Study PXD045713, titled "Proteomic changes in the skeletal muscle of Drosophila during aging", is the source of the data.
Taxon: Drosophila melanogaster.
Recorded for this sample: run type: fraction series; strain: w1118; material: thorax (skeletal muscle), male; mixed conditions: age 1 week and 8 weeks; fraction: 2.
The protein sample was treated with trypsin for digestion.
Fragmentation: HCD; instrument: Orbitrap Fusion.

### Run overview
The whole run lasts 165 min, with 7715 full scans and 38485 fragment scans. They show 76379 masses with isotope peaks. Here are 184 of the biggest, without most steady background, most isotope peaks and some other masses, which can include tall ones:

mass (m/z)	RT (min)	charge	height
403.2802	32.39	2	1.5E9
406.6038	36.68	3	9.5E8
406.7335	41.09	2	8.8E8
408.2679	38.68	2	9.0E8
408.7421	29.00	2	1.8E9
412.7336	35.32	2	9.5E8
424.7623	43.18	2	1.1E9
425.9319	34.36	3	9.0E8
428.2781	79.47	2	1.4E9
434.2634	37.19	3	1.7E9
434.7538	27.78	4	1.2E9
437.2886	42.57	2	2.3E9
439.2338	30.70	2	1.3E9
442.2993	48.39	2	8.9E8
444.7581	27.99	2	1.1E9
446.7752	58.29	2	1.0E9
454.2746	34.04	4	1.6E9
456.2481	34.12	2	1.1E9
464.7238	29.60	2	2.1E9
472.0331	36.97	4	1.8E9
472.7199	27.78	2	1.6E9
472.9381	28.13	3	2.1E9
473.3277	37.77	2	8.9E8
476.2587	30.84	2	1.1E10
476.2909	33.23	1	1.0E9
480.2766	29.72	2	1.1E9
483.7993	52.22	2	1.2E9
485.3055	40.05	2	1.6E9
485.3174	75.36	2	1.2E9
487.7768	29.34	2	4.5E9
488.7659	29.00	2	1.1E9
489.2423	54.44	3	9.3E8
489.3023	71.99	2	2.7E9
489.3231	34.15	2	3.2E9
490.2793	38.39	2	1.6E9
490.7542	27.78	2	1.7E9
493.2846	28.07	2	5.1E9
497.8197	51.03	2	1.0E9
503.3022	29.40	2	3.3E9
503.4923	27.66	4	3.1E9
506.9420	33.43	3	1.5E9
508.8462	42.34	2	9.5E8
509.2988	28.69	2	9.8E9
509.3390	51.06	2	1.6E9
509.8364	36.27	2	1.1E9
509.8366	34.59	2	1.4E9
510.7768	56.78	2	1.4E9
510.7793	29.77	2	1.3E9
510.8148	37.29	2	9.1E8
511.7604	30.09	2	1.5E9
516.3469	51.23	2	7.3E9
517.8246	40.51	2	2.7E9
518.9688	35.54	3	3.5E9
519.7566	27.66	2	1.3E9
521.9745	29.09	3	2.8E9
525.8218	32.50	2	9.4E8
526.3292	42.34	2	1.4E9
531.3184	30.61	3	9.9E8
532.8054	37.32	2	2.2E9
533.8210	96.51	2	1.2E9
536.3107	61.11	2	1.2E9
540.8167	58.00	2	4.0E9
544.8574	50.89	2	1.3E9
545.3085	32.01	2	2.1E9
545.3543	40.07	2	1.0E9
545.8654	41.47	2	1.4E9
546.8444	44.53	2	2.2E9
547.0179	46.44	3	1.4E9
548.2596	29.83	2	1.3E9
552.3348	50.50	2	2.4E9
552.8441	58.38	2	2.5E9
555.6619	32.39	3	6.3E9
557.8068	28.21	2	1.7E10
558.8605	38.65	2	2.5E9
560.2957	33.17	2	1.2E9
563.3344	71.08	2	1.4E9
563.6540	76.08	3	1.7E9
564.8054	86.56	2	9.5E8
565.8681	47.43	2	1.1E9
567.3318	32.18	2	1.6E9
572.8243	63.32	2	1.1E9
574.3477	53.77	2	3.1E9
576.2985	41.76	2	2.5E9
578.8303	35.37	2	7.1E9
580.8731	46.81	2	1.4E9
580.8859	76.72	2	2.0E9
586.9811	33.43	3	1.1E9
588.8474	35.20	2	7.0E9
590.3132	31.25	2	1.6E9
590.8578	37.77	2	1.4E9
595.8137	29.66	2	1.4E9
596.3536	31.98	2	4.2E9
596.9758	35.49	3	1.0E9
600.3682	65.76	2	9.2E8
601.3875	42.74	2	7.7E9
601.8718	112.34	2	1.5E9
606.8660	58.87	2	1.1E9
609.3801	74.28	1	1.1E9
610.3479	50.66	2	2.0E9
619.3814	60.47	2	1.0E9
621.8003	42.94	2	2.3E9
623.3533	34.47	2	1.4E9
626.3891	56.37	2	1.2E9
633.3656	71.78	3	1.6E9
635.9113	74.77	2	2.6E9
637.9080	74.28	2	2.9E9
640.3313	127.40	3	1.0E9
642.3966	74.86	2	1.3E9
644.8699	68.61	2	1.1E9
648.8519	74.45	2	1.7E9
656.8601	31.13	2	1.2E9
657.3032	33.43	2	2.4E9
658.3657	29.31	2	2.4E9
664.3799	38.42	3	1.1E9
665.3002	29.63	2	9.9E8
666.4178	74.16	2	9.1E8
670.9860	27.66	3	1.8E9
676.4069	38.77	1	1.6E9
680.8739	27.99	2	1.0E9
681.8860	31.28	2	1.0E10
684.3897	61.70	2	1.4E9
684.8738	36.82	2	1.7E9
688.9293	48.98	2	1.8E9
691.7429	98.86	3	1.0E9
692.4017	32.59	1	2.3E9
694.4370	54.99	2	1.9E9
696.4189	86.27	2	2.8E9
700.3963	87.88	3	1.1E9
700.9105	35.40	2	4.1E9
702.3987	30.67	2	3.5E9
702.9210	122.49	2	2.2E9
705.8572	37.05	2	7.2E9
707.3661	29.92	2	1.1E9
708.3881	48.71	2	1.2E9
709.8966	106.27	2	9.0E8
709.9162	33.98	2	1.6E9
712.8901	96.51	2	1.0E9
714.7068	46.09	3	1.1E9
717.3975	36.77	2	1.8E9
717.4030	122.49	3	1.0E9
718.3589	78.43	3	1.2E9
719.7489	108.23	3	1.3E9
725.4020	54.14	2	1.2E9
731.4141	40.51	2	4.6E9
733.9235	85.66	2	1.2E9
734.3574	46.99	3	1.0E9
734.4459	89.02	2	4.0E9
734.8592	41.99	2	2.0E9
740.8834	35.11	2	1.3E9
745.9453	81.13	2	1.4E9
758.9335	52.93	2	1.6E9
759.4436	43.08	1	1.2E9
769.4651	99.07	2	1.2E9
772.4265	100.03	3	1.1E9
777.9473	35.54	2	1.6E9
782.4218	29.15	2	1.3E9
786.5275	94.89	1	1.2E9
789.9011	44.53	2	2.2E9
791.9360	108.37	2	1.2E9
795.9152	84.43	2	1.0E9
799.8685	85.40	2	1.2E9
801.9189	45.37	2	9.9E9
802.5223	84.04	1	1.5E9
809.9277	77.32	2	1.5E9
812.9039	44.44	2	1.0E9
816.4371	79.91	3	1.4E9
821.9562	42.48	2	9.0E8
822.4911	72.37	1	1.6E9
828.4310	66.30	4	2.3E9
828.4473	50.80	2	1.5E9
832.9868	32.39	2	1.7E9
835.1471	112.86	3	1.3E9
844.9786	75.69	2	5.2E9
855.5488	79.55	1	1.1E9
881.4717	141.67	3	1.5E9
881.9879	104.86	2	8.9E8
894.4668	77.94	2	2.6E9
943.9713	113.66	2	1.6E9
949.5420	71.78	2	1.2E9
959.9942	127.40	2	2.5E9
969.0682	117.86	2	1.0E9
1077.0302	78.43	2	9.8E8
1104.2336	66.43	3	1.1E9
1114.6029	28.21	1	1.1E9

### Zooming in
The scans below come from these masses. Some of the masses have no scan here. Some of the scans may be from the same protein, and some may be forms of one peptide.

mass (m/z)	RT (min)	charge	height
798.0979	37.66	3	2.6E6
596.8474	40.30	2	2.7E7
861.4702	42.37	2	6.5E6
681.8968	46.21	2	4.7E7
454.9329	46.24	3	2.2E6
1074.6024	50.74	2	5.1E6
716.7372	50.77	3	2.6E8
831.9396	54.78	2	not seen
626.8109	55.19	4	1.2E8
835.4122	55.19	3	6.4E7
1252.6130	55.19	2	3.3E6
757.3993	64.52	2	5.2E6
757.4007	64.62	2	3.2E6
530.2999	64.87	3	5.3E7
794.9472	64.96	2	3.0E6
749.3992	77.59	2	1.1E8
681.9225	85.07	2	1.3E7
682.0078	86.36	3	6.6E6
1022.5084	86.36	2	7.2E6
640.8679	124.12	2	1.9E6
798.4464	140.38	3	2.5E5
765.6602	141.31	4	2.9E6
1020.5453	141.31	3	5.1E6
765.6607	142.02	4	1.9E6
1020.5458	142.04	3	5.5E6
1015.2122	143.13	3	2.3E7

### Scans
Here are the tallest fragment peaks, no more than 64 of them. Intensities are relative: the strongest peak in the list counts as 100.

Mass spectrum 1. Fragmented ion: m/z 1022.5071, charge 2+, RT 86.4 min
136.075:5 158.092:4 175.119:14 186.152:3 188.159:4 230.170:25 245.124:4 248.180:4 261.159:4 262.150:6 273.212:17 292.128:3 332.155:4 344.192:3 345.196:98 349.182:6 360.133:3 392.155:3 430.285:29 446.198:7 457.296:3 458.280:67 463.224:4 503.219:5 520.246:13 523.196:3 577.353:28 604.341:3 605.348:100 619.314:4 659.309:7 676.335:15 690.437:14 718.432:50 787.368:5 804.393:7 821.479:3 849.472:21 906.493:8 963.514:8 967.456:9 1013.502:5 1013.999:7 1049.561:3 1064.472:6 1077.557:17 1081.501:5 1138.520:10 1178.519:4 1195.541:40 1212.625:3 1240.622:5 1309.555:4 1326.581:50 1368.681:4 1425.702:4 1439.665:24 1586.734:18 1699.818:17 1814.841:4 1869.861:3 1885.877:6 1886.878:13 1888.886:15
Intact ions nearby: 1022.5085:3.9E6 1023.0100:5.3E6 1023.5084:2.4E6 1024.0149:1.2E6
Annotation:
175.119  y1 +R
262.150  y2 +S
349.182  y3 +S
463.224  y4 +N
520.246  y5 +G
619.314  y6 +V
676.335  y7 +G
804.393  y8 +Q
967.456  y9 +Y
1081.501  y10 +N
1138.520  y11 +G
1195.541  y12 +G
1326.581  y13 +M
1439.665  y14 +I
1586.734  y15 +F
1699.818  y16 +L
345.196  b1 +[TMT6plex]-D
458.280  b2 +L
605.348  b3 +F
718.432  b4 +I
849.472  b5 +M
906.493  b6 +G
963.514  b7 +G
1077.557  b8 +N
1240.622  b9 +Y
1368.681  b10 +Q
1425.702  b11 +G
158.092  y1-NH3
245.124  y2-NH3
332.155  y3-NH3
446.198  y4-NH3
503.219  y5-NH3
659.309  y7-NH3
787.368  y8-NH3
1064.472  y10-NH3
1178.519  y12-NH3
1309.555  y13-NH3
430.285  a2
577.353  a3
690.437  a4
821.479  a5
1049.561  a8
1212.625  a9
1013.502  prec-H2O 2+
1013.999  prec-NH3 2+
261.159  internal-LF
292.128  internal-YQ
360.133  internal-MGGN
392.155  internal-GGNY
136.075  imm. Y
230.170  cleaved tag
Call: [TMT6plex]-DLFIMGGNYQGVGNSSR
Estimated confidence: 99%
Also possible: none

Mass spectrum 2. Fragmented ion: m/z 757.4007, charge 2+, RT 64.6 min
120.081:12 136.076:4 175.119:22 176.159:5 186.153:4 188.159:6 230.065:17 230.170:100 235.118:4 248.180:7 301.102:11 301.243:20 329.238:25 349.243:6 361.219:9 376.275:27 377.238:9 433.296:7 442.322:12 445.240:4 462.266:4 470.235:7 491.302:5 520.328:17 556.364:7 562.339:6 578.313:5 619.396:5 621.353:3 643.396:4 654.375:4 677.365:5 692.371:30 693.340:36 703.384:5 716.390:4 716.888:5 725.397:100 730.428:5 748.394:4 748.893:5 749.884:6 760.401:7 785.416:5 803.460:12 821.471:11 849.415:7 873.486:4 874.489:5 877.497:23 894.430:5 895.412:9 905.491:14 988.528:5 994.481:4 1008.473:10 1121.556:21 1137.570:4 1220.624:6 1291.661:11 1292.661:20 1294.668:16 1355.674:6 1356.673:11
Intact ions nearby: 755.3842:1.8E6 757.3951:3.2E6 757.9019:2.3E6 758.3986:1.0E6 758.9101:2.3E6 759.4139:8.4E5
Annotation:
175.119  y1 +R
361.219  y3 +SV
462.266  y4 +T
329.238  b1 +[TMT6plex]-V
442.322  b2 +L
556.364  b3 +N
643.396  b4 +S
905.491  b6 +DF
445.240  y4-NH3
692.371  y6-CH4SO
894.430  y8-CH4SO
1008.473  y9-CH4SO
1121.556  y10-CH4SO
988.528  b7-CH4SO
301.243  a1
877.497  a6
725.397  prec-CH4SO 2+
748.394  prec-H2O 2+
120.081  imm. F
230.170  cleaved tag
748.893  prec-H2O 2+ 13C
Call: [TMT6plex]-VLNSDFM[Oxidation]TSVR
Estimated confidence: 90%
Also possible: none

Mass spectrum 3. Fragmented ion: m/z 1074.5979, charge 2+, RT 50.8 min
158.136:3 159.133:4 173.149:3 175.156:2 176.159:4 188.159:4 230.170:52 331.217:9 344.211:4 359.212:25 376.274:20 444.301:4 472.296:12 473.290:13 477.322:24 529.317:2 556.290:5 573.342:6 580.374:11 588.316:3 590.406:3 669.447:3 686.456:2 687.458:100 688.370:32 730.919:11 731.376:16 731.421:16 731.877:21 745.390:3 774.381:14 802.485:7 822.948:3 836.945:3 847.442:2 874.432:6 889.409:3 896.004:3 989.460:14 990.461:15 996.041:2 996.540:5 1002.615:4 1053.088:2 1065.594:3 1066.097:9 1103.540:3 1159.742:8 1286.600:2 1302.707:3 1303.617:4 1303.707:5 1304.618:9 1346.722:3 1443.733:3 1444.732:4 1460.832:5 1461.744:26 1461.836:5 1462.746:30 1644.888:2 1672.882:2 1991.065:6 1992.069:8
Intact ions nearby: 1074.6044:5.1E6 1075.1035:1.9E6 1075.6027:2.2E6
Annotation:
376.274  y1 +K[TMT6plex]
477.322  y2 +T
590.406  y3 +I
687.458  y4 +P
802.485  y5 +D
1159.742  y6 +K[TMT6plex]
580.374  y6 2+
1460.832  y9 +GED
730.919  y9 2+
359.212  b1 +[TMT6plex]-E
472.296  b2 +L
573.342  b3 +T
688.370  b4 +D
745.390  b5 +G
874.432  b6 +E
989.460  b7 +D
1346.722  b8 +K[TMT6plex]
1461.744  b9 +D
731.376  b9 2+
669.447  y4-H2O
1443.733  b9-H2O
331.217  a1
444.301  a2
1065.594  prec-H2O 2+
1066.097  prec-NH3 2+
473.290  internal-DK[TMT6plex]
588.316  internal-DK[TMT6plex]D
230.170  cleaved tag
731.421  y9 2+ 13C
731.877  b9 2+ 13C
990.461  b7 13C
1444.732  b9-H2O 13C
1461.836  y9 13C
1462.746  b9 13C
Call: [TMT6plex]-ELTDGEDK[TMT6plex]DPITK[TMT6plex]
Estimated confidence: 99%
Also possible: none

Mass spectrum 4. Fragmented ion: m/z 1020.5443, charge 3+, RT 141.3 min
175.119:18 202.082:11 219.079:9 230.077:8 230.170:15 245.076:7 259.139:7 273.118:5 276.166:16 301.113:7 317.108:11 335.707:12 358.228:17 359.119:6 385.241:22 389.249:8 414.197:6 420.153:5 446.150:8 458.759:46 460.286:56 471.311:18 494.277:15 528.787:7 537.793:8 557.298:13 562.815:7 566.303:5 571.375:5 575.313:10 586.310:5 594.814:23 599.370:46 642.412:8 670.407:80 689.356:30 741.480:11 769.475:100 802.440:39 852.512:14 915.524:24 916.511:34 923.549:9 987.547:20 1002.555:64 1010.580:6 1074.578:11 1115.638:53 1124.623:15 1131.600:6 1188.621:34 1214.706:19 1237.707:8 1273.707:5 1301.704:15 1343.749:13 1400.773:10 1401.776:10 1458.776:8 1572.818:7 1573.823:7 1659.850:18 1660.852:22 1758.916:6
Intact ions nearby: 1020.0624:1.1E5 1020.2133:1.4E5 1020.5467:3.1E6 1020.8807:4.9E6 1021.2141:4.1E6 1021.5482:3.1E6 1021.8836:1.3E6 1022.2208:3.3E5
Annotation:
175.119  y1 +R
276.166  y2 +T
389.249  y3 +I
460.286  y4 +A
575.313  y5 +D
689.356  y6 +N
802.440  y7 +L
915.524  y8 +L
1002.555  y9 +S
1115.638  y10 +L
1214.706  y11 +V
1343.749  y12 +E
1458.776  y13 +D
1572.818  y14 +N
1659.850  y15 +S
1758.916  y16 +V
358.228  b1 +[TMT6plex]-Q
471.311  b2 +L
599.370  b3 +Q
670.407  b4 +A
769.475  b5 +V
916.511  b6 +M[Oxidation]
987.547  b7 +A
1074.578  b8 +S
1131.600  b9 +G
1188.621  b10 +G
1301.704  b11 +L
1400.773  b12 +V
259.139  y2-NH3
557.298  y5-H2O
852.512  b6-CH4SO
923.549  b7-CH4SO
1010.580  b8-CH4SO
1124.623  b10-CH4SO
1237.707  b11-CH4SO
571.375  a3
642.412  a4
741.480  a5
1273.707  a11
202.082  internal-SN
219.079  internal-M[Oxidation]A
230.077  internal-ND
245.076  internal-DE
273.118  internal-ASGG
301.113  internal-NDA
317.108  internal-SND
359.119  internal-NDE
414.197  internal-LNDA
446.150  internal-SNDE
230.170  cleaved tag
1401.776  b12 13C
1573.823  y14 13C
1660.852  y15 13C
Call: [TMT6plex]-QLQAVM[Oxidation]ASGGLVSNDEVLSLLNDAITR
Estimated confidence: 99%
Also possible: none

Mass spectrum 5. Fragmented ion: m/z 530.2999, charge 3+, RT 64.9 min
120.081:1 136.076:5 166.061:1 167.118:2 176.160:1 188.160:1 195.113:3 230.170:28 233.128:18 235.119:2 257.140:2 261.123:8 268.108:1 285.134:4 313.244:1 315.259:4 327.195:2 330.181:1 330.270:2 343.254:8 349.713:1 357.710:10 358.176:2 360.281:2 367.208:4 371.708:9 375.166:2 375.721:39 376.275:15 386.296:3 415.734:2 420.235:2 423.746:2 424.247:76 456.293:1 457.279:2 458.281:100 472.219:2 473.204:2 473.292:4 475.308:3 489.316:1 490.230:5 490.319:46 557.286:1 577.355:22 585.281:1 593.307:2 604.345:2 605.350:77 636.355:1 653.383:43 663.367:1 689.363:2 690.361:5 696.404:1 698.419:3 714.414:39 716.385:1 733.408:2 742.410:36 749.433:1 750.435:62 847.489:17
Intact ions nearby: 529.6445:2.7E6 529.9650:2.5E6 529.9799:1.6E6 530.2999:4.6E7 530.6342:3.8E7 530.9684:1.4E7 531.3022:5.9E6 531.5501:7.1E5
Annotation:
376.275  y1 +K[TMT6plex]
490.319  y2 +N
653.383  y3 +Y
327.195  y3 2+
750.435  y4 +P
375.721  y4 2+
847.489  y5 +P
424.247  y5 2+
343.254  b1 +[TMT6plex]-L
458.281  b2 +D
605.350  b3 +F
742.410  b4 +H
371.708  b4 2+
420.235  b5 2+ +P
473.292  y2-NH3
636.355  y3-NH3
733.408  y4-NH3
367.208  y4-NH3 2+
415.734  y5-NH3 2+
315.259  a1
577.355  a3
714.414  a4
167.118  internal-PP-CO
195.113  internal-PP
233.128  internal-PY-CO
235.119  internal-HP
257.140  internal-FH-CO
261.123  internal-PY
285.134  internal-FH
358.176  internal-PPY
375.166  internal-PYN
472.219  internal-PPYN
120.081  imm. F
136.076  imm. Y
230.170  cleaved tag
Call: [TMT6plex]-LDFHPPYNK[TMT6plex]
Estimated confidence: 99%
Also possible: none

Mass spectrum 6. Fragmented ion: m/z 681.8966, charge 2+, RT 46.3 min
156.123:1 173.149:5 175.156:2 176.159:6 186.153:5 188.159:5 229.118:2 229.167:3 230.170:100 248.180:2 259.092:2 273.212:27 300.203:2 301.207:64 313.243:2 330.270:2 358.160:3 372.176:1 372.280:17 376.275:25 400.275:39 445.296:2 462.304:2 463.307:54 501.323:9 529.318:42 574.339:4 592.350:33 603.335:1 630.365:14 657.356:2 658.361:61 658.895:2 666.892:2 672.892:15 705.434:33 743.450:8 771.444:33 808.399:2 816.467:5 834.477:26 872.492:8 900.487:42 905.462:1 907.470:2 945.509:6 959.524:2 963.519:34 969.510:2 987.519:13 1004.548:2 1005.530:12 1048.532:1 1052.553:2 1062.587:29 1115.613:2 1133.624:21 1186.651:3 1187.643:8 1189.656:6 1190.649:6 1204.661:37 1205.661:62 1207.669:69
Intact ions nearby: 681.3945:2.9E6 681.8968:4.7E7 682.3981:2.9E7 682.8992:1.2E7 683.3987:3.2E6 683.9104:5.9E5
Annotation:
376.275  y1 +K[TMT6plex]
463.307  y2 +S
592.350  y3 +E
705.434  y4 +L
834.477  y5 +E
963.519  y6 +E
1062.587  y7 +V
301.207  b1 +[TMT6plex]-A
400.275  b2 +V
529.318  b3 +E
658.361  b4 +E
771.444  b5 +L
900.487  b6 +E
987.519  b7 +S
445.296  y2-H2O
574.339  y3-H2O
816.467  y5-H2O
945.509  y6-H2O
969.510  b7-H2O
273.212  a1
372.280  a2
501.323  a3
630.365  a4
743.450  a5
872.492  a6
959.524  a7
672.892  prec-H2O 2+
229.118  internal-VE
259.092  internal-EE
358.160  internal-VEE
372.176  internal-EEL
230.170  cleaved tag
Call: [TMT6plex]-AVEELESK[TMT6plex]
Estimated confidence: 99%
Also possible: none

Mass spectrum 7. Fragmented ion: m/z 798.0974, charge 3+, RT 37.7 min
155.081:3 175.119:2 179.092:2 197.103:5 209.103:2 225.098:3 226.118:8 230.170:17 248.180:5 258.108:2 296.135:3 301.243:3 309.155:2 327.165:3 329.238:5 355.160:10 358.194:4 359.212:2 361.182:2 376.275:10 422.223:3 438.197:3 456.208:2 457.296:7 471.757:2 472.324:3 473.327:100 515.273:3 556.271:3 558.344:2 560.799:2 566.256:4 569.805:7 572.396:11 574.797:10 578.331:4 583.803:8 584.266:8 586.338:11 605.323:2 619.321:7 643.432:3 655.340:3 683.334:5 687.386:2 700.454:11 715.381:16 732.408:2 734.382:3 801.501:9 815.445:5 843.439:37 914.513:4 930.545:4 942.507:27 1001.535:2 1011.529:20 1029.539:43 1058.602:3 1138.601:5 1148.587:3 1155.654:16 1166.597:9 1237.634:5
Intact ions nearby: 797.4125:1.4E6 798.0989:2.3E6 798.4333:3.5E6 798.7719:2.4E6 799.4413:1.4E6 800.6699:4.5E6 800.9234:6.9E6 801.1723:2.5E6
Annotation:
376.275  y1 +K[TMT6plex]
473.327  y2 +P
572.396  y3 +V
643.432  y4 +A
700.454  y5 +G
801.501  y6 +T
930.545  y7 +E
1058.602  y9 +GA
1155.654  y10 +P
578.331  y10 2+
329.238  b1 +[TMT6plex]-V
457.296  b2 +Q
586.338  b3 +E
715.381  b4 +E
843.439  b5 +Q
942.507  b6 +V
1029.539  b7 +S
1166.597  b8 +H
583.803  b8 2+
1237.634  b9 +A
619.321  b9 2+
1011.529  b7-H2O
1148.587  b8-H2O
574.797  b8-H2O 2+
301.243  a1
558.344  a3
687.386  a4
815.445  a5
914.513  a6
1138.601  a8
155.081  internal-PG
197.103  internal-SH-CO
209.103  internal-HA
225.098  internal-SH
226.118  internal-APG
258.108  internal-QE
296.135  internal-SHA
355.160  internal-PGAE
456.208  internal-PGAET
230.170  cleaved tag
Call: [TMT6plex]-VQEEQVSHAPGAETGAVPK[TMT6plex]
Estimated confidence: 99%
Also possible: none

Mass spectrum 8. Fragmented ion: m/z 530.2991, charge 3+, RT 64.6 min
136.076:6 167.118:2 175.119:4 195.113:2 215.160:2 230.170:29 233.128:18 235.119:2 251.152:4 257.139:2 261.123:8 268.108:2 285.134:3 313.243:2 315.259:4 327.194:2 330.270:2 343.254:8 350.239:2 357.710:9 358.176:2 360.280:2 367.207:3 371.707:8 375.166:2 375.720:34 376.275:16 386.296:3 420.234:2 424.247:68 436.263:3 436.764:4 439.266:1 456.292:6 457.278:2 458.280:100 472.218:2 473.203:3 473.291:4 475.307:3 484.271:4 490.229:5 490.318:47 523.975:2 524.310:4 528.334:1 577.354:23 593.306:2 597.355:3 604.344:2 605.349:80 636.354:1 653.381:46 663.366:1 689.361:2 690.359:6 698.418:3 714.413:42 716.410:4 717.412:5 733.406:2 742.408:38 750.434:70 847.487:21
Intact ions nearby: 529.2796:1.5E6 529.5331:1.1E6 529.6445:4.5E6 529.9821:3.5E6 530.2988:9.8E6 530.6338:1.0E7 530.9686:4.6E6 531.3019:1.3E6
The same precursor as scan 5 and at about the same time. The peaks in common include that scan's y1, y2, y3, y3 2+, y4, y4 2+, y5 and y5 2+.
Annotation:
376.275  y1 +K[TMT6plex]
490.318  y2 +N
653.381  y3 +Y
327.194  y3 2+
750.434  y4 +P
375.720  y4 2+
847.487  y5 +P
424.247  y5 2+
343.254  b1 +[TMT6plex]-L
458.280  b2 +D
605.349  b3 +F
742.408  b4 +H
371.707  b4 2+
420.234  b5 2+ +P
473.291  y2-NH3
636.354  y3-NH3
733.406  y4-NH3
367.207  y4-NH3 2+
315.259  a1
577.354  a3
714.413  a4
167.118  internal-PP-CO
195.113  internal-PP
233.128  internal-PY-CO
235.119  internal-HP
257.139  internal-FH-CO
261.123  internal-PY
285.134  internal-FH
358.176  internal-PPY
375.166  internal-PYN
472.218  internal-PPYN
136.076  imm. Y
230.170  cleaved tag
Call: [TMT6plex]-LDFHPPYNK[TMT6plex]
Estimated confidence: 99%
Also possible: none

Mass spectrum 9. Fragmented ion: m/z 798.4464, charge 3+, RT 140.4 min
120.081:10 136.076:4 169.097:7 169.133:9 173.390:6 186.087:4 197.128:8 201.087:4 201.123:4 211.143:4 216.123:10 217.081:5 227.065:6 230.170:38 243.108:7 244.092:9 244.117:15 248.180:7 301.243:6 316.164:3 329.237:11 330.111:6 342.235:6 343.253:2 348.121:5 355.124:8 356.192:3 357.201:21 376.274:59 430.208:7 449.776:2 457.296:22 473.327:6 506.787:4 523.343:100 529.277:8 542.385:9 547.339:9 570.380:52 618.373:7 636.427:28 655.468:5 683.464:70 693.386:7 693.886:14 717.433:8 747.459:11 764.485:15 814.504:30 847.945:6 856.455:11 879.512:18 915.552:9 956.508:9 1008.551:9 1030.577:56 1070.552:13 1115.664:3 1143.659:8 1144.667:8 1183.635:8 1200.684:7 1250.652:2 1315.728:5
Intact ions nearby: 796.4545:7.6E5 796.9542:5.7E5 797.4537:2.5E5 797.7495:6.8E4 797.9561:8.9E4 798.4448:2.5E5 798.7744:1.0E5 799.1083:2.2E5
Annotation:
376.274  y1 +K[TMT6plex]
523.343  y2 +F
636.427  y3 +I
764.485  y4 +Q
879.512  y5 +D
1008.551  y6 +E
1250.652  y9 +GNA
329.237  b1 +[TMT6plex]-V
457.296  b2 +Q
570.380  b3 +L
683.464  b4 +I
814.504  b5 +M
915.552  b6 +T
1030.577  b7 +D
1143.659  b8 +L
1200.684  b9 +G
747.459  y4-NH3
301.243  a1
542.385  a3
655.468  a4
1115.664  a8
186.087  internal-NA
201.087  internal-AE
217.081  internal-TD
243.108  internal-GNA
244.092  internal-DQ
330.111  internal-MTD-H2O
348.121  internal-MTD
356.192  internal-LGNA
120.081  imm. F
230.170  cleaved tag
1144.667  b8 13C
Call: [TMT6plex]-VQLIMTDLGNAEDQIFK[TMT6plex]
Estimated confidence: 90%
Also possible: none

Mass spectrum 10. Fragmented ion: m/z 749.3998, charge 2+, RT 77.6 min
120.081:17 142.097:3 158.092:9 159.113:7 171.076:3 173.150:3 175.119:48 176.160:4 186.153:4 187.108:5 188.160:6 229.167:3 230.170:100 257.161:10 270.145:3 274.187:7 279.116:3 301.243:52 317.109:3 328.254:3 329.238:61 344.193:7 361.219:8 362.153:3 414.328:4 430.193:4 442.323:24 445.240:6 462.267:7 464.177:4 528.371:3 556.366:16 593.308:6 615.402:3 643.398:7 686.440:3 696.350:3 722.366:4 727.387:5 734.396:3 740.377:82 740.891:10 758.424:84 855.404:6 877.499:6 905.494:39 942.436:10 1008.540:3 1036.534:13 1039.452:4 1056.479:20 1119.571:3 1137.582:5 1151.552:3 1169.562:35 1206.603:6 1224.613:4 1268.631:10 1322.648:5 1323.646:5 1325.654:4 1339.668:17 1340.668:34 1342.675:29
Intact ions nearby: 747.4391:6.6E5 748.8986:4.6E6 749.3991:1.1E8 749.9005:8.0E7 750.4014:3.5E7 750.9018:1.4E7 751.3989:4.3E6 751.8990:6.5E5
Relative to scan 2, the neutral mass is about 16.00 Da lighter. The peaks in common include that scan's b1, b2, b3, b4, b6, y1, y3 and y4.
Annotation:
175.119  y1 +R
274.187  y2 +V
361.219  y3 +S
462.267  y4 +T
593.308  y5 +M
740.377  y6 +F
855.404  y7 +D
942.436  y8 +S
1056.479  y9 +N
1169.562  y10 +L
329.238  b1 +[TMT6plex]-V
442.323  b2 +L
556.366  b3 +N
643.398  b4 +S
758.424  b5 +D
905.494  b6 +F
1036.534  b7 +M
1137.582  b8 +T
1224.613  b9 +S
158.092  y1-NH3
257.161  y2-NH3
344.193  y3-NH3
445.240  y4-NH3
722.366  y6-H2O
1039.452  y9-NH3
1151.552  y10-H2O
1119.571  b8-H2O
1206.603  b9-H2O
301.243  a1
414.328  a2
528.371  a3
615.402  a4
877.499  a6
1008.540  a7
740.891  prec-NH3 2+
159.113  internal-SV-CO
187.108  internal-SV
279.116  internal-FM
317.109  internal-NSD
430.193  internal-LNSD
464.177  internal-NSDF
120.081  imm. F
230.170  cleaved tag
Call: [TMT6plex]-VLNSDFMTSVR
Estimated confidence: 99%
Also possible: none

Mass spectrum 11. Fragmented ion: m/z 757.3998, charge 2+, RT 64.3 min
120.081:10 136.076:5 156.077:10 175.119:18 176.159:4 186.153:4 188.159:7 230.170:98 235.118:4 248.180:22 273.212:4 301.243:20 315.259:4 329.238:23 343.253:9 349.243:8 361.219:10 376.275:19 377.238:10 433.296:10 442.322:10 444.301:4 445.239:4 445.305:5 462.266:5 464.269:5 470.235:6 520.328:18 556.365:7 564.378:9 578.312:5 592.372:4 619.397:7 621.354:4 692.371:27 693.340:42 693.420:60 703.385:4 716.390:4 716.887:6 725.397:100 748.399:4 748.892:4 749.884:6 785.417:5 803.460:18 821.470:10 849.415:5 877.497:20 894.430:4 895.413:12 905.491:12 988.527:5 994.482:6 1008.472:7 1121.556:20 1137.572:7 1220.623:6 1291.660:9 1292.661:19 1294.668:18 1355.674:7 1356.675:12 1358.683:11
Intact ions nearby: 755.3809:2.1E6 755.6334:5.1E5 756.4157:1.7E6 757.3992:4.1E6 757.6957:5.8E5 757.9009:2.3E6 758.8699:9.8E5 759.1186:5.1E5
The same precursor as scan 2 and at about the same time. Recurring here: that scan's b1, b2, b3, b6, y1, y3 and y4.
Annotation:
175.119  y1 +R
361.219  y3 +SV
462.266  y4 +T
329.238  b1 +[TMT6plex]-V
442.322  b2 +L
556.365  b3 +N
905.491  b6 +SDF
445.239  y4-NH3
692.371  y6-CH4SO
894.430  y8-CH4SO
1008.472  y9-CH4SO
1121.556  y10-CH4SO
988.527  b7-CH4SO
301.243  a1
877.497  a6
725.397  prec-CH4SO 2+
120.081  imm. F
230.170  cleaved tag
Call: [TMT6plex]-VLNSDFM[Oxidation]TSVR
Estimated confidence: 90%
Also possible: none

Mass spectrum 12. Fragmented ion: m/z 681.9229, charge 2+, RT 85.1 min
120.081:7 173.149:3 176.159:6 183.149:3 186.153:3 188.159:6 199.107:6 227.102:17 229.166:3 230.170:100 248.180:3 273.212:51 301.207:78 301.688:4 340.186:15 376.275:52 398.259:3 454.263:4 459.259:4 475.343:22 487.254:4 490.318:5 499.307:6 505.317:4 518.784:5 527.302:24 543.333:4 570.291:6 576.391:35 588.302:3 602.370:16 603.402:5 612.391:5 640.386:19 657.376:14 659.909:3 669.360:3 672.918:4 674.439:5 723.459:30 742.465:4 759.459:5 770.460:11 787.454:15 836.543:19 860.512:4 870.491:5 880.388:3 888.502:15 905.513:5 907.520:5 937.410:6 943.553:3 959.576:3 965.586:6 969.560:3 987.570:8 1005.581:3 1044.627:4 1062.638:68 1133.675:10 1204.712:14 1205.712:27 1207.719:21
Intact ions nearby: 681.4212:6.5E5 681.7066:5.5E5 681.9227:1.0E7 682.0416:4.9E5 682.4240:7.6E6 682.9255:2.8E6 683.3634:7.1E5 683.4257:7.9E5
Annotation:
376.275  y1 +K[TMT6plex]
475.343  y2 +V
576.391  y3 +T
723.459  y4 +F
836.543  y5 +L
965.586  y6 +E
1062.638  y7 +P
301.207  b1 +[TMT6plex]-A
398.259  b2 +P
527.302  b3 +E
640.386  b4 +L
787.454  b5 +F
888.502  b6 +T
987.570  b7 +V
1044.627  y7-H2O
870.491  b6-H2O
969.560  b7-H2O
273.212  a1
499.307  a3
612.391  a4
759.459  a5
860.512  a6
959.576  a7
672.918  prec-H2O 2+
199.107  internal-PE-CO
227.102  internal-PE
340.186  internal-PEL
487.254  internal-PELF
588.302  internal-PELFT
120.081  imm. F
230.170  cleaved tag
Call: [TMT6plex]-APELFTVK[TMT6plex]
Estimated confidence: 99%
Also possible: none

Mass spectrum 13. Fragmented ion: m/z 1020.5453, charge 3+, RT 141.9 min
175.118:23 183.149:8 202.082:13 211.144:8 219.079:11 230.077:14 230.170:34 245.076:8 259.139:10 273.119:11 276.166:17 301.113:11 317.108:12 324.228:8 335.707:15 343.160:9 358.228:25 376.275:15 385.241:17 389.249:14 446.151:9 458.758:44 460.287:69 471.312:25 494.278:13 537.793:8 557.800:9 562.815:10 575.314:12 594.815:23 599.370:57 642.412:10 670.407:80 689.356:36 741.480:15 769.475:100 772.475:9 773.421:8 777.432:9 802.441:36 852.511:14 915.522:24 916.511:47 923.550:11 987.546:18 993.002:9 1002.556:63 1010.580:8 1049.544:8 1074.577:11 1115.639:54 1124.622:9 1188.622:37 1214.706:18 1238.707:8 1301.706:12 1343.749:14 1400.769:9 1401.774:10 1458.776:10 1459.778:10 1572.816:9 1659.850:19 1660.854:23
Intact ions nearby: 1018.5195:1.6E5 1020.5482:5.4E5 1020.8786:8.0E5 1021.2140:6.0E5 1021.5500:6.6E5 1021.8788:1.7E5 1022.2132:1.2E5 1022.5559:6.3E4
Same precursor as scan 4. Shared peaks include scan 4's y8, y9, y10, y11, y12, y13, y14 and y15.
Annotation:
175.118  y1 +R
276.166  y2 +T
389.249  y3 +I
460.287  y4 +A
575.314  y5 +D
689.356  y6 +N
802.441  y7 +L
915.522  y8 +L
1002.556  y9 +S
1115.639  y10 +L
1214.706  y11 +V
1343.749  y12 +E
1458.776  y13 +D
1572.816  y14 +N
1659.850  y15 +S
358.228  b1 +[TMT6plex]-Q
471.312  b2 +L
599.370  b3 +Q
670.407  b4 +A
769.475  b5 +V
916.511  b6 +M[Oxidation]
987.546  b7 +A
1074.577  b8 +S
1188.622  b10 +GG
1301.706  b11 +L
1400.769  b12 +V
259.139  y2-NH3
852.511  b6-CH4SO
923.550  b7-CH4SO
1010.580  b8-CH4SO
1124.622  b10-CH4SO
642.412  a4
741.480  a5
202.082  internal-SN
219.079  internal-M[Oxidation]A
230.077  internal-ND
245.076  internal-DE
273.119  internal-ASGG
301.113  internal-NDA
317.108  internal-SND
343.160  internal-LND
446.151  internal-SNDE
230.170  cleaved tag
1401.774  b12 13C
1459.778  y13 13C
1660.854  y15 13C
Call: [TMT6plex]-QLQAVM[Oxidation]ASGGLVSNDEVLSLLNDAITR
Estimated confidence: 99%
Also possible: none

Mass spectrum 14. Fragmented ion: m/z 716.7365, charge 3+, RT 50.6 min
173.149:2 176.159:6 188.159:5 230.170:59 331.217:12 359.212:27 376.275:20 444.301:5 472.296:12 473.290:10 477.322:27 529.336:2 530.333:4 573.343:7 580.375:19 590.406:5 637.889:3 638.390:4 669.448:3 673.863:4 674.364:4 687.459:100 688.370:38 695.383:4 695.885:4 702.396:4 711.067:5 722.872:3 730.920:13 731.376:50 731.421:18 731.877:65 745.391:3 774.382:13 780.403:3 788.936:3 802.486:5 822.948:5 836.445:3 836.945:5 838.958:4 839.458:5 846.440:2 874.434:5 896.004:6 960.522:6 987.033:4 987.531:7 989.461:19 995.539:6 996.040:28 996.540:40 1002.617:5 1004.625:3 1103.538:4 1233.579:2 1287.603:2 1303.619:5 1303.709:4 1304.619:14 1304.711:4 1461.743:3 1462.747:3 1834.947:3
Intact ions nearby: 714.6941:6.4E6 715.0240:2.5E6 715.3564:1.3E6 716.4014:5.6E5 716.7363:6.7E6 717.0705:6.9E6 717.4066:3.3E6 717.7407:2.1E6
The same neutral mass as scan 3, in a different charge state and at about the same time. The peaks in common include that scan's b9 2+, y1, y2, y3, y4, y5, y6 2+ and y9 2+.
Annotation:
376.275  y1 +K[TMT6plex]
477.322  y2 +T
590.406  y3 +I
687.459  y4 +P
802.486  y5 +D
580.375  y6 2+ +K[TMT6plex]
637.889  y7 2+ +D
730.920  y9 2+ +GE
838.958  y11 2+ +TD
359.212  b1 +[TMT6plex]-E
472.296  b2 +L
573.343  b3 +T
688.370  b4 +D
745.391  b5 +G
874.434  b6 +E
989.461  b7 +D
673.863  b8 2+ +K[TMT6plex]
1461.743  b9 +D
731.376  b9 2+
836.445  b11 2+ +PI
669.448  y4-H2O
331.217  a1
444.301  a2
846.440  a6
711.067  prec-NH3 3+
473.290  internal-DK[TMT6plex]
230.170  cleaved tag
638.390  y7 2+ 13C
674.364  b8 2+ 13C
731.421  y9 2+ 13C
731.877  b9 2+ 13C
836.945  b11 2+ 13C
839.458  y11 2+ 13C
1462.747  b9 13C
Call: [TMT6plex]-ELTDGEDK[TMT6plex]DPITK[TMT6plex]
Estimated confidence: 99%
Also possible: none

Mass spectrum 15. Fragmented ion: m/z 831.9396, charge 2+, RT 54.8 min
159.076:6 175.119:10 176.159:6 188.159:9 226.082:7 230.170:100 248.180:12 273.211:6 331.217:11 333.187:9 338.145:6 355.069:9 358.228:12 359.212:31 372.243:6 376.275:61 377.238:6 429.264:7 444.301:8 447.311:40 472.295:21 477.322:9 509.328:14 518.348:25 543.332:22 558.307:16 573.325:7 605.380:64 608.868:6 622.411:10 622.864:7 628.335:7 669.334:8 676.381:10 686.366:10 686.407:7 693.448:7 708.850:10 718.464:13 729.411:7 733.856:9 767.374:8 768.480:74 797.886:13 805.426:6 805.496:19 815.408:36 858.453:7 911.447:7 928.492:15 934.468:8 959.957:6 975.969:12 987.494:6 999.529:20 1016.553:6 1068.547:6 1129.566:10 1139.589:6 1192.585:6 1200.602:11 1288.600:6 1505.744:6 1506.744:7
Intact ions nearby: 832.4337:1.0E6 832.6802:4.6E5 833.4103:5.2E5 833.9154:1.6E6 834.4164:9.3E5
Annotation:
376.275  y1 +K[TMT6plex]
676.381  y4 +GQD
805.426  y5 +E
934.468  y6 +E
359.212  b1 +[TMT6plex]-E
472.295  b2 +I
543.332  b3 +A
729.411  b4 +W
858.453  b5 +E
987.494  b6 +E
331.217  a1
444.301  a2
230.170  cleaved tag
Call: [TMT6plex]-EIAWEEGQDK[TMT6plex]
Estimated confidence: 99%
Also possible: none

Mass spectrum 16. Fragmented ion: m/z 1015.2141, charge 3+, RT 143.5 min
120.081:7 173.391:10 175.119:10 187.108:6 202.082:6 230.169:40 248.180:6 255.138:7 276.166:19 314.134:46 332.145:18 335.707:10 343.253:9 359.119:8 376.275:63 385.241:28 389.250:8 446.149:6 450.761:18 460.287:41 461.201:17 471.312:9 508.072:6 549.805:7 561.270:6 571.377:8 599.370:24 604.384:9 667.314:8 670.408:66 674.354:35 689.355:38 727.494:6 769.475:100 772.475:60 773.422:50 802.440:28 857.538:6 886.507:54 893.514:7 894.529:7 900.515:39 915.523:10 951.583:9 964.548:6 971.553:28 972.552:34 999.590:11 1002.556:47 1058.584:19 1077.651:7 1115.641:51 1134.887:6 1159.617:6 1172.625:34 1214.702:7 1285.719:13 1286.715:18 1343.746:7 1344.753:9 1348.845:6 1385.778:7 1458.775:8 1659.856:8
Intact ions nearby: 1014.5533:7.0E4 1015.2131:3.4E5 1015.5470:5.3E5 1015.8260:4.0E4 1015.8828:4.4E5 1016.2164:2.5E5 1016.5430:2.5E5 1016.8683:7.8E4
Relative to scan 4, the neutral mass is about 15.99 Da lighter. Shared peaks include that scan's y7, y8, y9, y10, y11, y12, y13 and y15. Moved by the same mass: scan 4's b6 to 900.515, b7 to 971.553, b8 to 1058.584, b10 to 1172.625, b11 to 1285.719.
Annotation:
175.119  y1 +R
276.166  y2 +T
389.250  y3 +I
460.287  y4 +A
689.355  y6 +ND
802.440  y7 +L
915.523  y8 +L
1002.556  y9 +S
1115.641  y10 +L
1214.702  y11 +V
1343.746  y12 +E
1458.775  y13 +D
1659.856  y15 +SN
471.312  b2 +[TMT6plex]-QL
599.370  b3 +Q
670.408  b4 +A
769.475  b5 +V
900.515  b6 +M
971.553  b7 +A
1058.584  b8 +S
1172.625  b10 +GG
1285.719  b11 +L
549.805  y10-NH3 2+
571.377  a3
187.108  internal-VS
202.082  internal-SN
359.119  internal-NDE
446.149  internal-SNDE
230.169  cleaved tag
1286.715  b11 13C
1344.753  y12 13C
Call: [TMT6plex]-QLQAVMASGGLVSNDEVLSLLNDAITR
Estimated confidence: 98%
Also possible: none

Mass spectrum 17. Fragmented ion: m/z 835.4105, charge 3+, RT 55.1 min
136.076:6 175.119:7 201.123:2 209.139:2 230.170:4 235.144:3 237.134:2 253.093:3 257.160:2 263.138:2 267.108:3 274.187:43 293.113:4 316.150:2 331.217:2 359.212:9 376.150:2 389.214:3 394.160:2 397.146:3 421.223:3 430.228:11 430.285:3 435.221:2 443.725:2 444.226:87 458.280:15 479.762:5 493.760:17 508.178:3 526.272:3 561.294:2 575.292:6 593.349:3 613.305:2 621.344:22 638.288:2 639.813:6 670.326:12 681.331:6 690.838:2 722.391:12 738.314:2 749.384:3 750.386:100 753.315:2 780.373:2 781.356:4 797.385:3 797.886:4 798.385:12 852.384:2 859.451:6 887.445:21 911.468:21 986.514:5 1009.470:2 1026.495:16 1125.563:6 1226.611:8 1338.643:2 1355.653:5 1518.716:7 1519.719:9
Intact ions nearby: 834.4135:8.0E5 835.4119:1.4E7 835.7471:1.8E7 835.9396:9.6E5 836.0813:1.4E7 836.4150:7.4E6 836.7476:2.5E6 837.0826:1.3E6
Annotation:
175.119  y1 +R
274.187  y2 +V
389.214  y3 +D
526.272  y4 +H
613.305  y5 +S
670.326  y6 +G
798.385  y7 +Q
911.468  y8 +I
1026.495  y9 +D
1125.563  y10 +V
1226.611  y11 +T
1355.653  y12 +E
1518.716  y13 +Y
359.212  b1 +[TMT6plex]-E
458.280  b2 +V
621.344  b3 +Y
750.386  b4 +E
887.445  b5 +H
444.226  b5 2+
986.514  b6 +V
493.760  b6 2+
575.292  b7 2+ +Y
639.813  b8 2+ +E
797.385  b11 2+ +TVD
257.160  y2-NH3
780.373  y7-H2O
781.356  y7-NH3
1009.470  y9-NH3
435.221  b5-H2O 2+
681.331  b9-H2O 2+
331.217  a1
430.285  a2
593.349  a3
722.391  a4
859.451  a5
201.123  internal-TV
209.139  internal-HV-CO
235.144  internal-VY-CO
237.134  internal-HV
253.093  internal-HD
263.138  internal-VY
267.108  internal-EH
293.113  internal-YE
316.150  internal-TVD
376.150  internal-YET-H2O
394.160  internal-YET
397.146  internal-GSHD
136.076  imm. Y
230.170  cleaved tag
797.886  b11 2+ 13C
1519.719  y13 13C
Call: [TMT6plex]-EVYEHVYETVDIQGSHDVR
Estimated confidence: 99%
Also possible: none

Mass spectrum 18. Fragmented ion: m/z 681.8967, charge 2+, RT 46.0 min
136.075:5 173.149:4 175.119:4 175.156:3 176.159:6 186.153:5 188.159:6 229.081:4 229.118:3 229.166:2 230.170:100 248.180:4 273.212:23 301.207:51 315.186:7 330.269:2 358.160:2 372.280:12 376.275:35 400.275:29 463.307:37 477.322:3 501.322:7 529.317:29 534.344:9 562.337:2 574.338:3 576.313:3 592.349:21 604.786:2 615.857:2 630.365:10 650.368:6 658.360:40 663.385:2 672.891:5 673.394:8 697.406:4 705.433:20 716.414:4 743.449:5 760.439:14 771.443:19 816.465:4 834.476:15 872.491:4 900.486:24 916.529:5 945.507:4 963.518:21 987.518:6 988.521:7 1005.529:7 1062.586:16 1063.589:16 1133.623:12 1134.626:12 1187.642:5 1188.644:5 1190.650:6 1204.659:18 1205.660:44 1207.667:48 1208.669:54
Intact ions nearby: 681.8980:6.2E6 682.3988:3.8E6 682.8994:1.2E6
Same precursor as scan 6 and at about the same time. The peaks in common include that scan's b7, y1, y2, y3, y4, y5, y6 and y7.
Annotation:
376.275  y1 +K[TMT6plex]
463.307  y2 +S
592.349  y3 +E
705.433  y4 +L
834.476  y5 +E
963.518  y6 +E
1062.586  y7 +V
301.207  b1 +[TMT6plex]-A
400.275  b2 +V
529.317  b3 +E
658.360  b4 +E
771.443  b5 +L
900.486  b6 +E
987.518  b7 +S
574.338  y3-H2O
816.465  y5-H2O
945.507  y6-H2O
273.212  a1
372.280  a2
501.322  a3
630.365  a4
743.449  a5
872.491  a6
672.891  prec-H2O 2+
229.118  internal-VE
358.160  internal-VEE
230.170  cleaved tag
988.521  b7 13C
1063.589  y7 13C
Call: [TMT6plex]-AVEELESK[TMT6plex]
Estimated confidence: 99%
Also possible: none

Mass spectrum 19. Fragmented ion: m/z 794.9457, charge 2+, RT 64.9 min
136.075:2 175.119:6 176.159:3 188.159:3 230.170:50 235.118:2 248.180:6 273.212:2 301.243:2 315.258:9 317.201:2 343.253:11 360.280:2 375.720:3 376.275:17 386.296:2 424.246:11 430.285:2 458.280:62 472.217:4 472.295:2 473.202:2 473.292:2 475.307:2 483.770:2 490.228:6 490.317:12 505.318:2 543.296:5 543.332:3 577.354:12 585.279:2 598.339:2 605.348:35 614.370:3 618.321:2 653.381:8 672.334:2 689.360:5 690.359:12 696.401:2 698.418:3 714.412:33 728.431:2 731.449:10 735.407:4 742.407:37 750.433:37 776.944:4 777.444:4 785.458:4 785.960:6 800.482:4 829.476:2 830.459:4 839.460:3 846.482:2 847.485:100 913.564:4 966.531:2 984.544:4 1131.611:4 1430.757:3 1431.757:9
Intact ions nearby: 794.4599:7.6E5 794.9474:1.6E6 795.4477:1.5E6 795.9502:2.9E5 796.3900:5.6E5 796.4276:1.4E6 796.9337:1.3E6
The same neutral mass as scan 5, in a different charge state and at about the same time. The peaks in common include that scan's b4, y1, y2, y3, y4, y4 2+, y5 and y5 2+.
Annotation:
376.275  y1 +K[TMT6plex]
490.317  y2 +N
653.381  y3 +Y
750.433  y4 +P
375.720  y4 2+
847.485  y5 +P
424.246  y5 2+
984.544  y6 +H
1131.611  y7 +F
343.253  b1 +[TMT6plex]-L
458.280  b2 +D
605.348  b3 +F
742.407  b4 +H
839.460  b5 +P
473.292  y2-NH3
830.459  y5-NH3
315.258  a1
430.285  a2
577.354  a3
714.412  a4
235.118  internal-HP
472.217  internal-PPYN
136.075  imm. Y
230.170  cleaved tag
Call: [TMT6plex]-LDFHPPYNK[TMT6plex]
Estimated confidence: 99%
Also possible: none

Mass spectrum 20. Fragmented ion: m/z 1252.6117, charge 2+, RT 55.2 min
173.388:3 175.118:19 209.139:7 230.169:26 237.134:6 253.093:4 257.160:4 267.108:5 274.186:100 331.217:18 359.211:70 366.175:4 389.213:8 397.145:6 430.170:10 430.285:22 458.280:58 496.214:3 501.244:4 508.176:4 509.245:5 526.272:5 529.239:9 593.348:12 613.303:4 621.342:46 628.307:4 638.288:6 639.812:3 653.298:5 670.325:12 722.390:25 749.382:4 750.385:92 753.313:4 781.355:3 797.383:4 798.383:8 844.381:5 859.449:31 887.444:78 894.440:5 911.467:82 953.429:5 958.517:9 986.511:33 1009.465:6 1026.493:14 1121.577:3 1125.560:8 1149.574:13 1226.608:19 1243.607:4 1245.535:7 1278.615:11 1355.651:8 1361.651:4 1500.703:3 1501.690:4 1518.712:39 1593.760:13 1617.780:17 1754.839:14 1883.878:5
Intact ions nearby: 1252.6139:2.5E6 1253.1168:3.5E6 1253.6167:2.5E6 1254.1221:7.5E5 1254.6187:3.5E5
Same neutral mass as scan 17, in a different charge state and at about the same time. Recurring here: scan 17's y6, y7, y8, y9, y10, y11, y12 and y13.
Annotation:
175.118  y1 +R
274.186  y2 +V
389.213  y3 +D
526.272  y4 +H
613.303  y5 +S
670.325  y6 +G
798.383  y7 +Q
911.467  y8 +I
1026.493  y9 +D
1125.560  y10 +V
1226.608  y11 +T
1355.651  y12 +E
1518.712  y13 +Y
1617.780  y14 +V
1754.839  y15 +H
1883.878  y16 +E
359.211  b1 +[TMT6plex]-E
458.280  b2 +V
621.342  b3 +Y
750.385  b4 +E
887.444  b5 +H
986.511  b6 +V
1149.574  b7 +Y
1278.615  b8 +E
1593.760  b11 +TVD
797.383  b11 2+
257.160  y2-NH3
509.245  y4-NH3
653.298  y6-NH3
781.355  y7-NH3
894.440  y8-NH3
1009.465  y9-NH3
1500.703  y13-H2O
1501.690  y13-NH3
1361.651  b9-H2O
331.217  a1
430.285  a2
593.348  a3
722.390  a4
859.449  a5
958.517  a6
1121.577  a7
1243.607  prec-H2O 2+
209.139  internal-HV-CO
237.134  internal-HV
253.093  internal-HD
267.108  internal-EH
366.175  internal-EHV
397.145  internal-GSHD
430.170  internal-YEH
529.239  internal-VYEH
230.169  cleaved tag
Call: [TMT6plex]-EVYEHVYETVDIQGSHDVR
Estimated confidence: 99%
Also possible: none

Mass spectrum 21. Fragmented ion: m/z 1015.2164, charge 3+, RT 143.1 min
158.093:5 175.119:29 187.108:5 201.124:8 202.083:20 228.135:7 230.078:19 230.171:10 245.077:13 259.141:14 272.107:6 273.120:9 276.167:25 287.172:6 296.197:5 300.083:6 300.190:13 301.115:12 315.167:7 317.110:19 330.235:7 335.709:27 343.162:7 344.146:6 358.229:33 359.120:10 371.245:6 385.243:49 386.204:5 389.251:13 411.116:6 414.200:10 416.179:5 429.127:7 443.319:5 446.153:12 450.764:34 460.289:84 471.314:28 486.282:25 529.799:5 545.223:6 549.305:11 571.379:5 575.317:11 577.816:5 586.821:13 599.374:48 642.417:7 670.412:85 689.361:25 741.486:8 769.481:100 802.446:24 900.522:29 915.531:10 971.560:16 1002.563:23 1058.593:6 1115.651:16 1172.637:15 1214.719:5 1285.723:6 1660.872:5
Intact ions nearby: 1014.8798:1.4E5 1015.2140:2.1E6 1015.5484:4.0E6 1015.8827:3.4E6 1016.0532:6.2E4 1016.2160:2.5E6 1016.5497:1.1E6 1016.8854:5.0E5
Same precursor as scan 16 and at about the same time. The peaks in common include that scan's y3, y4, y6, y7, y8, y9, y10 and y11.
Annotation:
175.119  y1 +R
276.167  y2 +T
389.251  y3 +I
460.289  y4 +A
575.317  y5 +D
689.361  y6 +N
802.446  y7 +L
915.531  y8 +L
1002.563  y9 +S
1115.651  y10 +L
1214.719  y11 +V
358.229  b1 +[TMT6plex]-Q
471.314  b2 +L
599.374  b3 +Q
670.412  b4 +A
769.481  b5 +V
900.522  b6 +M
971.560  b7 +A
1058.593  b8 +S
1172.637  b10 +GG
1285.723  b11 +L
158.093  y1-NH3
259.141  y2-NH3
371.245  y3-H2O
330.235  a1
443.319  a2
571.379  a3
642.417  a4
741.486  a5
187.108  internal-VS
201.124  internal-LS
202.083  internal-SN
228.135  internal-LN
230.078  internal-ND
245.077  internal-DE
273.120  internal-ASGG
301.115  internal-NDA
315.167  internal-SGGL
317.110  internal-SND
343.162  internal-LND
344.146  internal-DEV
359.120  internal-NDE
414.200  internal-LNDA
416.179  internal-VSND
446.153  internal-SNDE
230.171  cleaved tag
Call: [TMT6plex]-QLQAVMASGGLVSNDEVLSLLNDAITR
Estimated confidence: 99%
Also possible: none

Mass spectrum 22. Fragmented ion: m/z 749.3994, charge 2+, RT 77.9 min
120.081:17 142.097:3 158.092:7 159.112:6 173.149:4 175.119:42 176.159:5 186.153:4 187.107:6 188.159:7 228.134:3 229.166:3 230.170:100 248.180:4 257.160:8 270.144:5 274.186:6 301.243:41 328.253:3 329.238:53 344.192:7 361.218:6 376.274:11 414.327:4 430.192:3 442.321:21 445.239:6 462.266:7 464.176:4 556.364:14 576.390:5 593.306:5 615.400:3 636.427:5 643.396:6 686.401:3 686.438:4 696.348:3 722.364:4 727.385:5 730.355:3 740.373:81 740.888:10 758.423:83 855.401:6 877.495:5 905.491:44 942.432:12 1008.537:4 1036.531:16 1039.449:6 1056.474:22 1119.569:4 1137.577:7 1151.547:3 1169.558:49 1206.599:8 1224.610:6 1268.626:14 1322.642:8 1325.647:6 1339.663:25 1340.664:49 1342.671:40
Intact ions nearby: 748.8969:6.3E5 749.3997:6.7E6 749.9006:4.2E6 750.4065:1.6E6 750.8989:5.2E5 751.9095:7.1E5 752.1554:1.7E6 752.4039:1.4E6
The same precursor as scan 10 and at about the same time. The peaks in common include that scan's y3, y4, y5, y6, y7, y8, y9 and y10.
Annotation:
175.119  y1 +R
274.186  y2 +V
361.218  y3 +S
462.266  y4 +T
593.306  y5 +M
740.373  y6 +F
855.401  y7 +D
942.432  y8 +S
1056.474  y9 +N
1169.558  y10 +L
329.238  b1 +[TMT6plex]-V
442.321  b2 +L
556.364  b3 +N
643.396  b4 +S
758.423  b5 +D
905.491  b6 +F
1036.531  b7 +M
1137.577  b8 +T
1224.610  b9 +S
158.092  y1-NH3
257.160  y2-NH3
344.192  y3-NH3
445.239  y4-NH3
722.364  y6-H2O
1039.449  y9-NH3
1151.547  y10-H2O
1119.569  b8-H2O
1206.599  b9-H2O
301.243  a1
414.327  a2
615.400  a4
877.495  a6
1008.537  a7
740.888  prec-NH3 2+
159.112  internal-SV-CO
187.107  internal-SV
228.134  internal-LN
430.192  internal-LNSD
464.176  internal-NSDF
120.081  imm. F
230.170  cleaved tag
Call: [TMT6plex]-VLNSDFMTSVR
Estimated confidence: 99%
Also possible: none

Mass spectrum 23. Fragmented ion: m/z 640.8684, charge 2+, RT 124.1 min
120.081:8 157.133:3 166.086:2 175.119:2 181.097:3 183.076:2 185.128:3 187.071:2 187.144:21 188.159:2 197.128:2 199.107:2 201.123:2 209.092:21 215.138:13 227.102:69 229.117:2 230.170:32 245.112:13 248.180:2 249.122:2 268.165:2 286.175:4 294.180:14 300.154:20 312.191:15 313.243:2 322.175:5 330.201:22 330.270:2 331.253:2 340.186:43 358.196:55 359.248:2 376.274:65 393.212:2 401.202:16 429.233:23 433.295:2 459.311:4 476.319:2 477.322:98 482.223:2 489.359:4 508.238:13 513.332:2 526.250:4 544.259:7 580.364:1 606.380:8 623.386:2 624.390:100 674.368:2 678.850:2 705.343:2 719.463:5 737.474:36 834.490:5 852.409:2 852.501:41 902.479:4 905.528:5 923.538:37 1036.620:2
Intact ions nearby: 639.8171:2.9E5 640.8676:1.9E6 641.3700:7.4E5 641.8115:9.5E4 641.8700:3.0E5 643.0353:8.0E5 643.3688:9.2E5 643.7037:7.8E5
Annotation:
376.274  y1 +K[TMT6plex]
477.322  y2 +T
624.390  y3 +F
737.474  y4 +L
852.501  y5 +D
923.538  y6 +A
1036.620  y7 +I
245.112  b2 +[Acetyl]-TT
358.196  b3 +I
429.233  b4 +A
544.259  b5 +D
359.248  y1-NH3
459.311  y2-H2O
606.380  y3-H2O
719.463  y4-H2O
834.490  y5-H2O
905.528  y6-H2O
227.102  b2-H2O
340.186  b3-H2O
526.250  b5-H2O
330.201  a3
157.133  internal-IA-CO
185.128  internal-IA
187.071  internal-AD
187.144  internal-TI-CO
197.128  internal-TI-H2O
201.123  internal-DL-CO
215.138  internal-TI
229.117  internal-DL
249.122  internal-FT
268.165  internal-TIA-H2O
286.175  internal-TIA
300.154  internal-IAD
401.202  internal-TIAD
120.081  imm. F
230.170  cleaved tag
Call: [Acetyl]-TTIADLFTK[TMT6plex]
Estimated confidence: 99%
Also possible: none

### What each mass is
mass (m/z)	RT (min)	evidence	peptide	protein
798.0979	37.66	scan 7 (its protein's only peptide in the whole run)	[TMT6plex]-VQEEQVSHAPGAETGAVPK[TMT6plex]	RH70434p (Q6NN64) (rests on one peptide)
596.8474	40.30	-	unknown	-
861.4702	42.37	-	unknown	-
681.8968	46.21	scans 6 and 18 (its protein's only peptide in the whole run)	[TMT6plex]-AVEELESK[TMT6plex]	Receptor expression-enhancing protein (C0PPK4) (rests on one peptide)
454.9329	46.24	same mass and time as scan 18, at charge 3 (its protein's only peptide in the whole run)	[TMT6plex]-AVEELESK[TMT6plex]	Receptor expression-enhancing protein (C0PPK4) (rests on one peptide)
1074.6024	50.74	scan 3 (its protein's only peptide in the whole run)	[TMT6plex]-ELTDGEDK[TMT6plex]DPITK[TMT6plex]	GH08978p (Q86PF4) (rests on one peptide)
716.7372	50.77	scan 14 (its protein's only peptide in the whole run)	[TMT6plex]-ELTDGEDK[TMT6plex]DPITK[TMT6plex]	GH08978p (Q86PF4) (rests on one peptide)
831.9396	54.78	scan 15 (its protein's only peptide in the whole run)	[TMT6plex]-EIAWEEGQDK[TMT6plex]	Sgip1 (rests on one peptide)
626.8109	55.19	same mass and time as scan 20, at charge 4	[TMT6plex]-EVYEHVYETVDIQGSHDVR	veli
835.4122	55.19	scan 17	[TMT6plex]-EVYEHVYETVDIQGSHDVR	veli
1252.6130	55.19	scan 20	[TMT6plex]-EVYEHVYETVDIQGSHDVR	veli
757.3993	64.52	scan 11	[TMT6plex]-VLNSDFM[Oxidation]TSVR	veli
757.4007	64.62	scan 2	[TMT6plex]-VLNSDFM[Oxidation]TSVR	veli
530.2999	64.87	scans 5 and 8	[TMT6plex]-LDFHPPYNK[TMT6plex]	Spn43Ab
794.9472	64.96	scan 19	[TMT6plex]-LDFHPPYNK[TMT6plex]	Spn43Ab
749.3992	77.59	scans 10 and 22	[TMT6plex]-VLNSDFMTSVR	veli
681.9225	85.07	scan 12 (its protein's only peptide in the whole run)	[TMT6plex]-APELFTVK[TMT6plex]	non-specific serine/threonine protein kinase (Q9VI84) (rests on one peptide)
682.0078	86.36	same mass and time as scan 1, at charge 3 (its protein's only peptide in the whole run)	[TMT6plex]-DLFIMGGNYQGVGNSSR	RE18811p (Q9VYA1) (rests on one peptide)
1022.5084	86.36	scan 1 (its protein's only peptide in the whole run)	[TMT6plex]-DLFIMGGNYQGVGNSSR	RE18811p (Q9VYA1) (rests on one peptide)
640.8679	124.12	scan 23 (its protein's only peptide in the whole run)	[Acetyl]-TTIADLFTK[TMT6plex]	Ada2b (rests on one peptide)
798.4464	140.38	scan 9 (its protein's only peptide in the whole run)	[TMT6plex]-VQLIMTDLGNAEDQIFK[TMT6plex]	Rat1 (rests on one peptide)
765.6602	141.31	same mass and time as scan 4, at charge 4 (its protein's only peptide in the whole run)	[TMT6plex]-QLQAVM[Oxidation]ASGGLVSNDEVLSLLNDAITR	Ak1 (rests on one peptide)
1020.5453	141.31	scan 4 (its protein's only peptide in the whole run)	[TMT6plex]-QLQAVM[Oxidation]ASGGLVSNDEVLSLLNDAITR	Ak1 (rests on one peptide)
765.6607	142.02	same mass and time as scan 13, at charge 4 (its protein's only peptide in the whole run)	[TMT6plex]-QLQAVM[Oxidation]ASGGLVSNDEVLSLLNDAITR	Ak1 (rests on one peptide)
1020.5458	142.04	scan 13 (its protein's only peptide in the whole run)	[TMT6plex]-QLQAVM[Oxidation]ASGGLVSNDEVLSLLNDAITR	Ak1 (rests on one peptide)
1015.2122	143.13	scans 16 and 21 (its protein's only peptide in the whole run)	[TMT6plex]-QLQAVMASGGLVSNDEVLSLLNDAITR	Ak1 (rests on one peptide)

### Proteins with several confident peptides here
- Scans 2, 10, 11, 17, 20 and 22: 2 peptides of Protein lin-7 homolog (veli, Q9VBY7). These scans cover residues 41-70 of its 195 residues.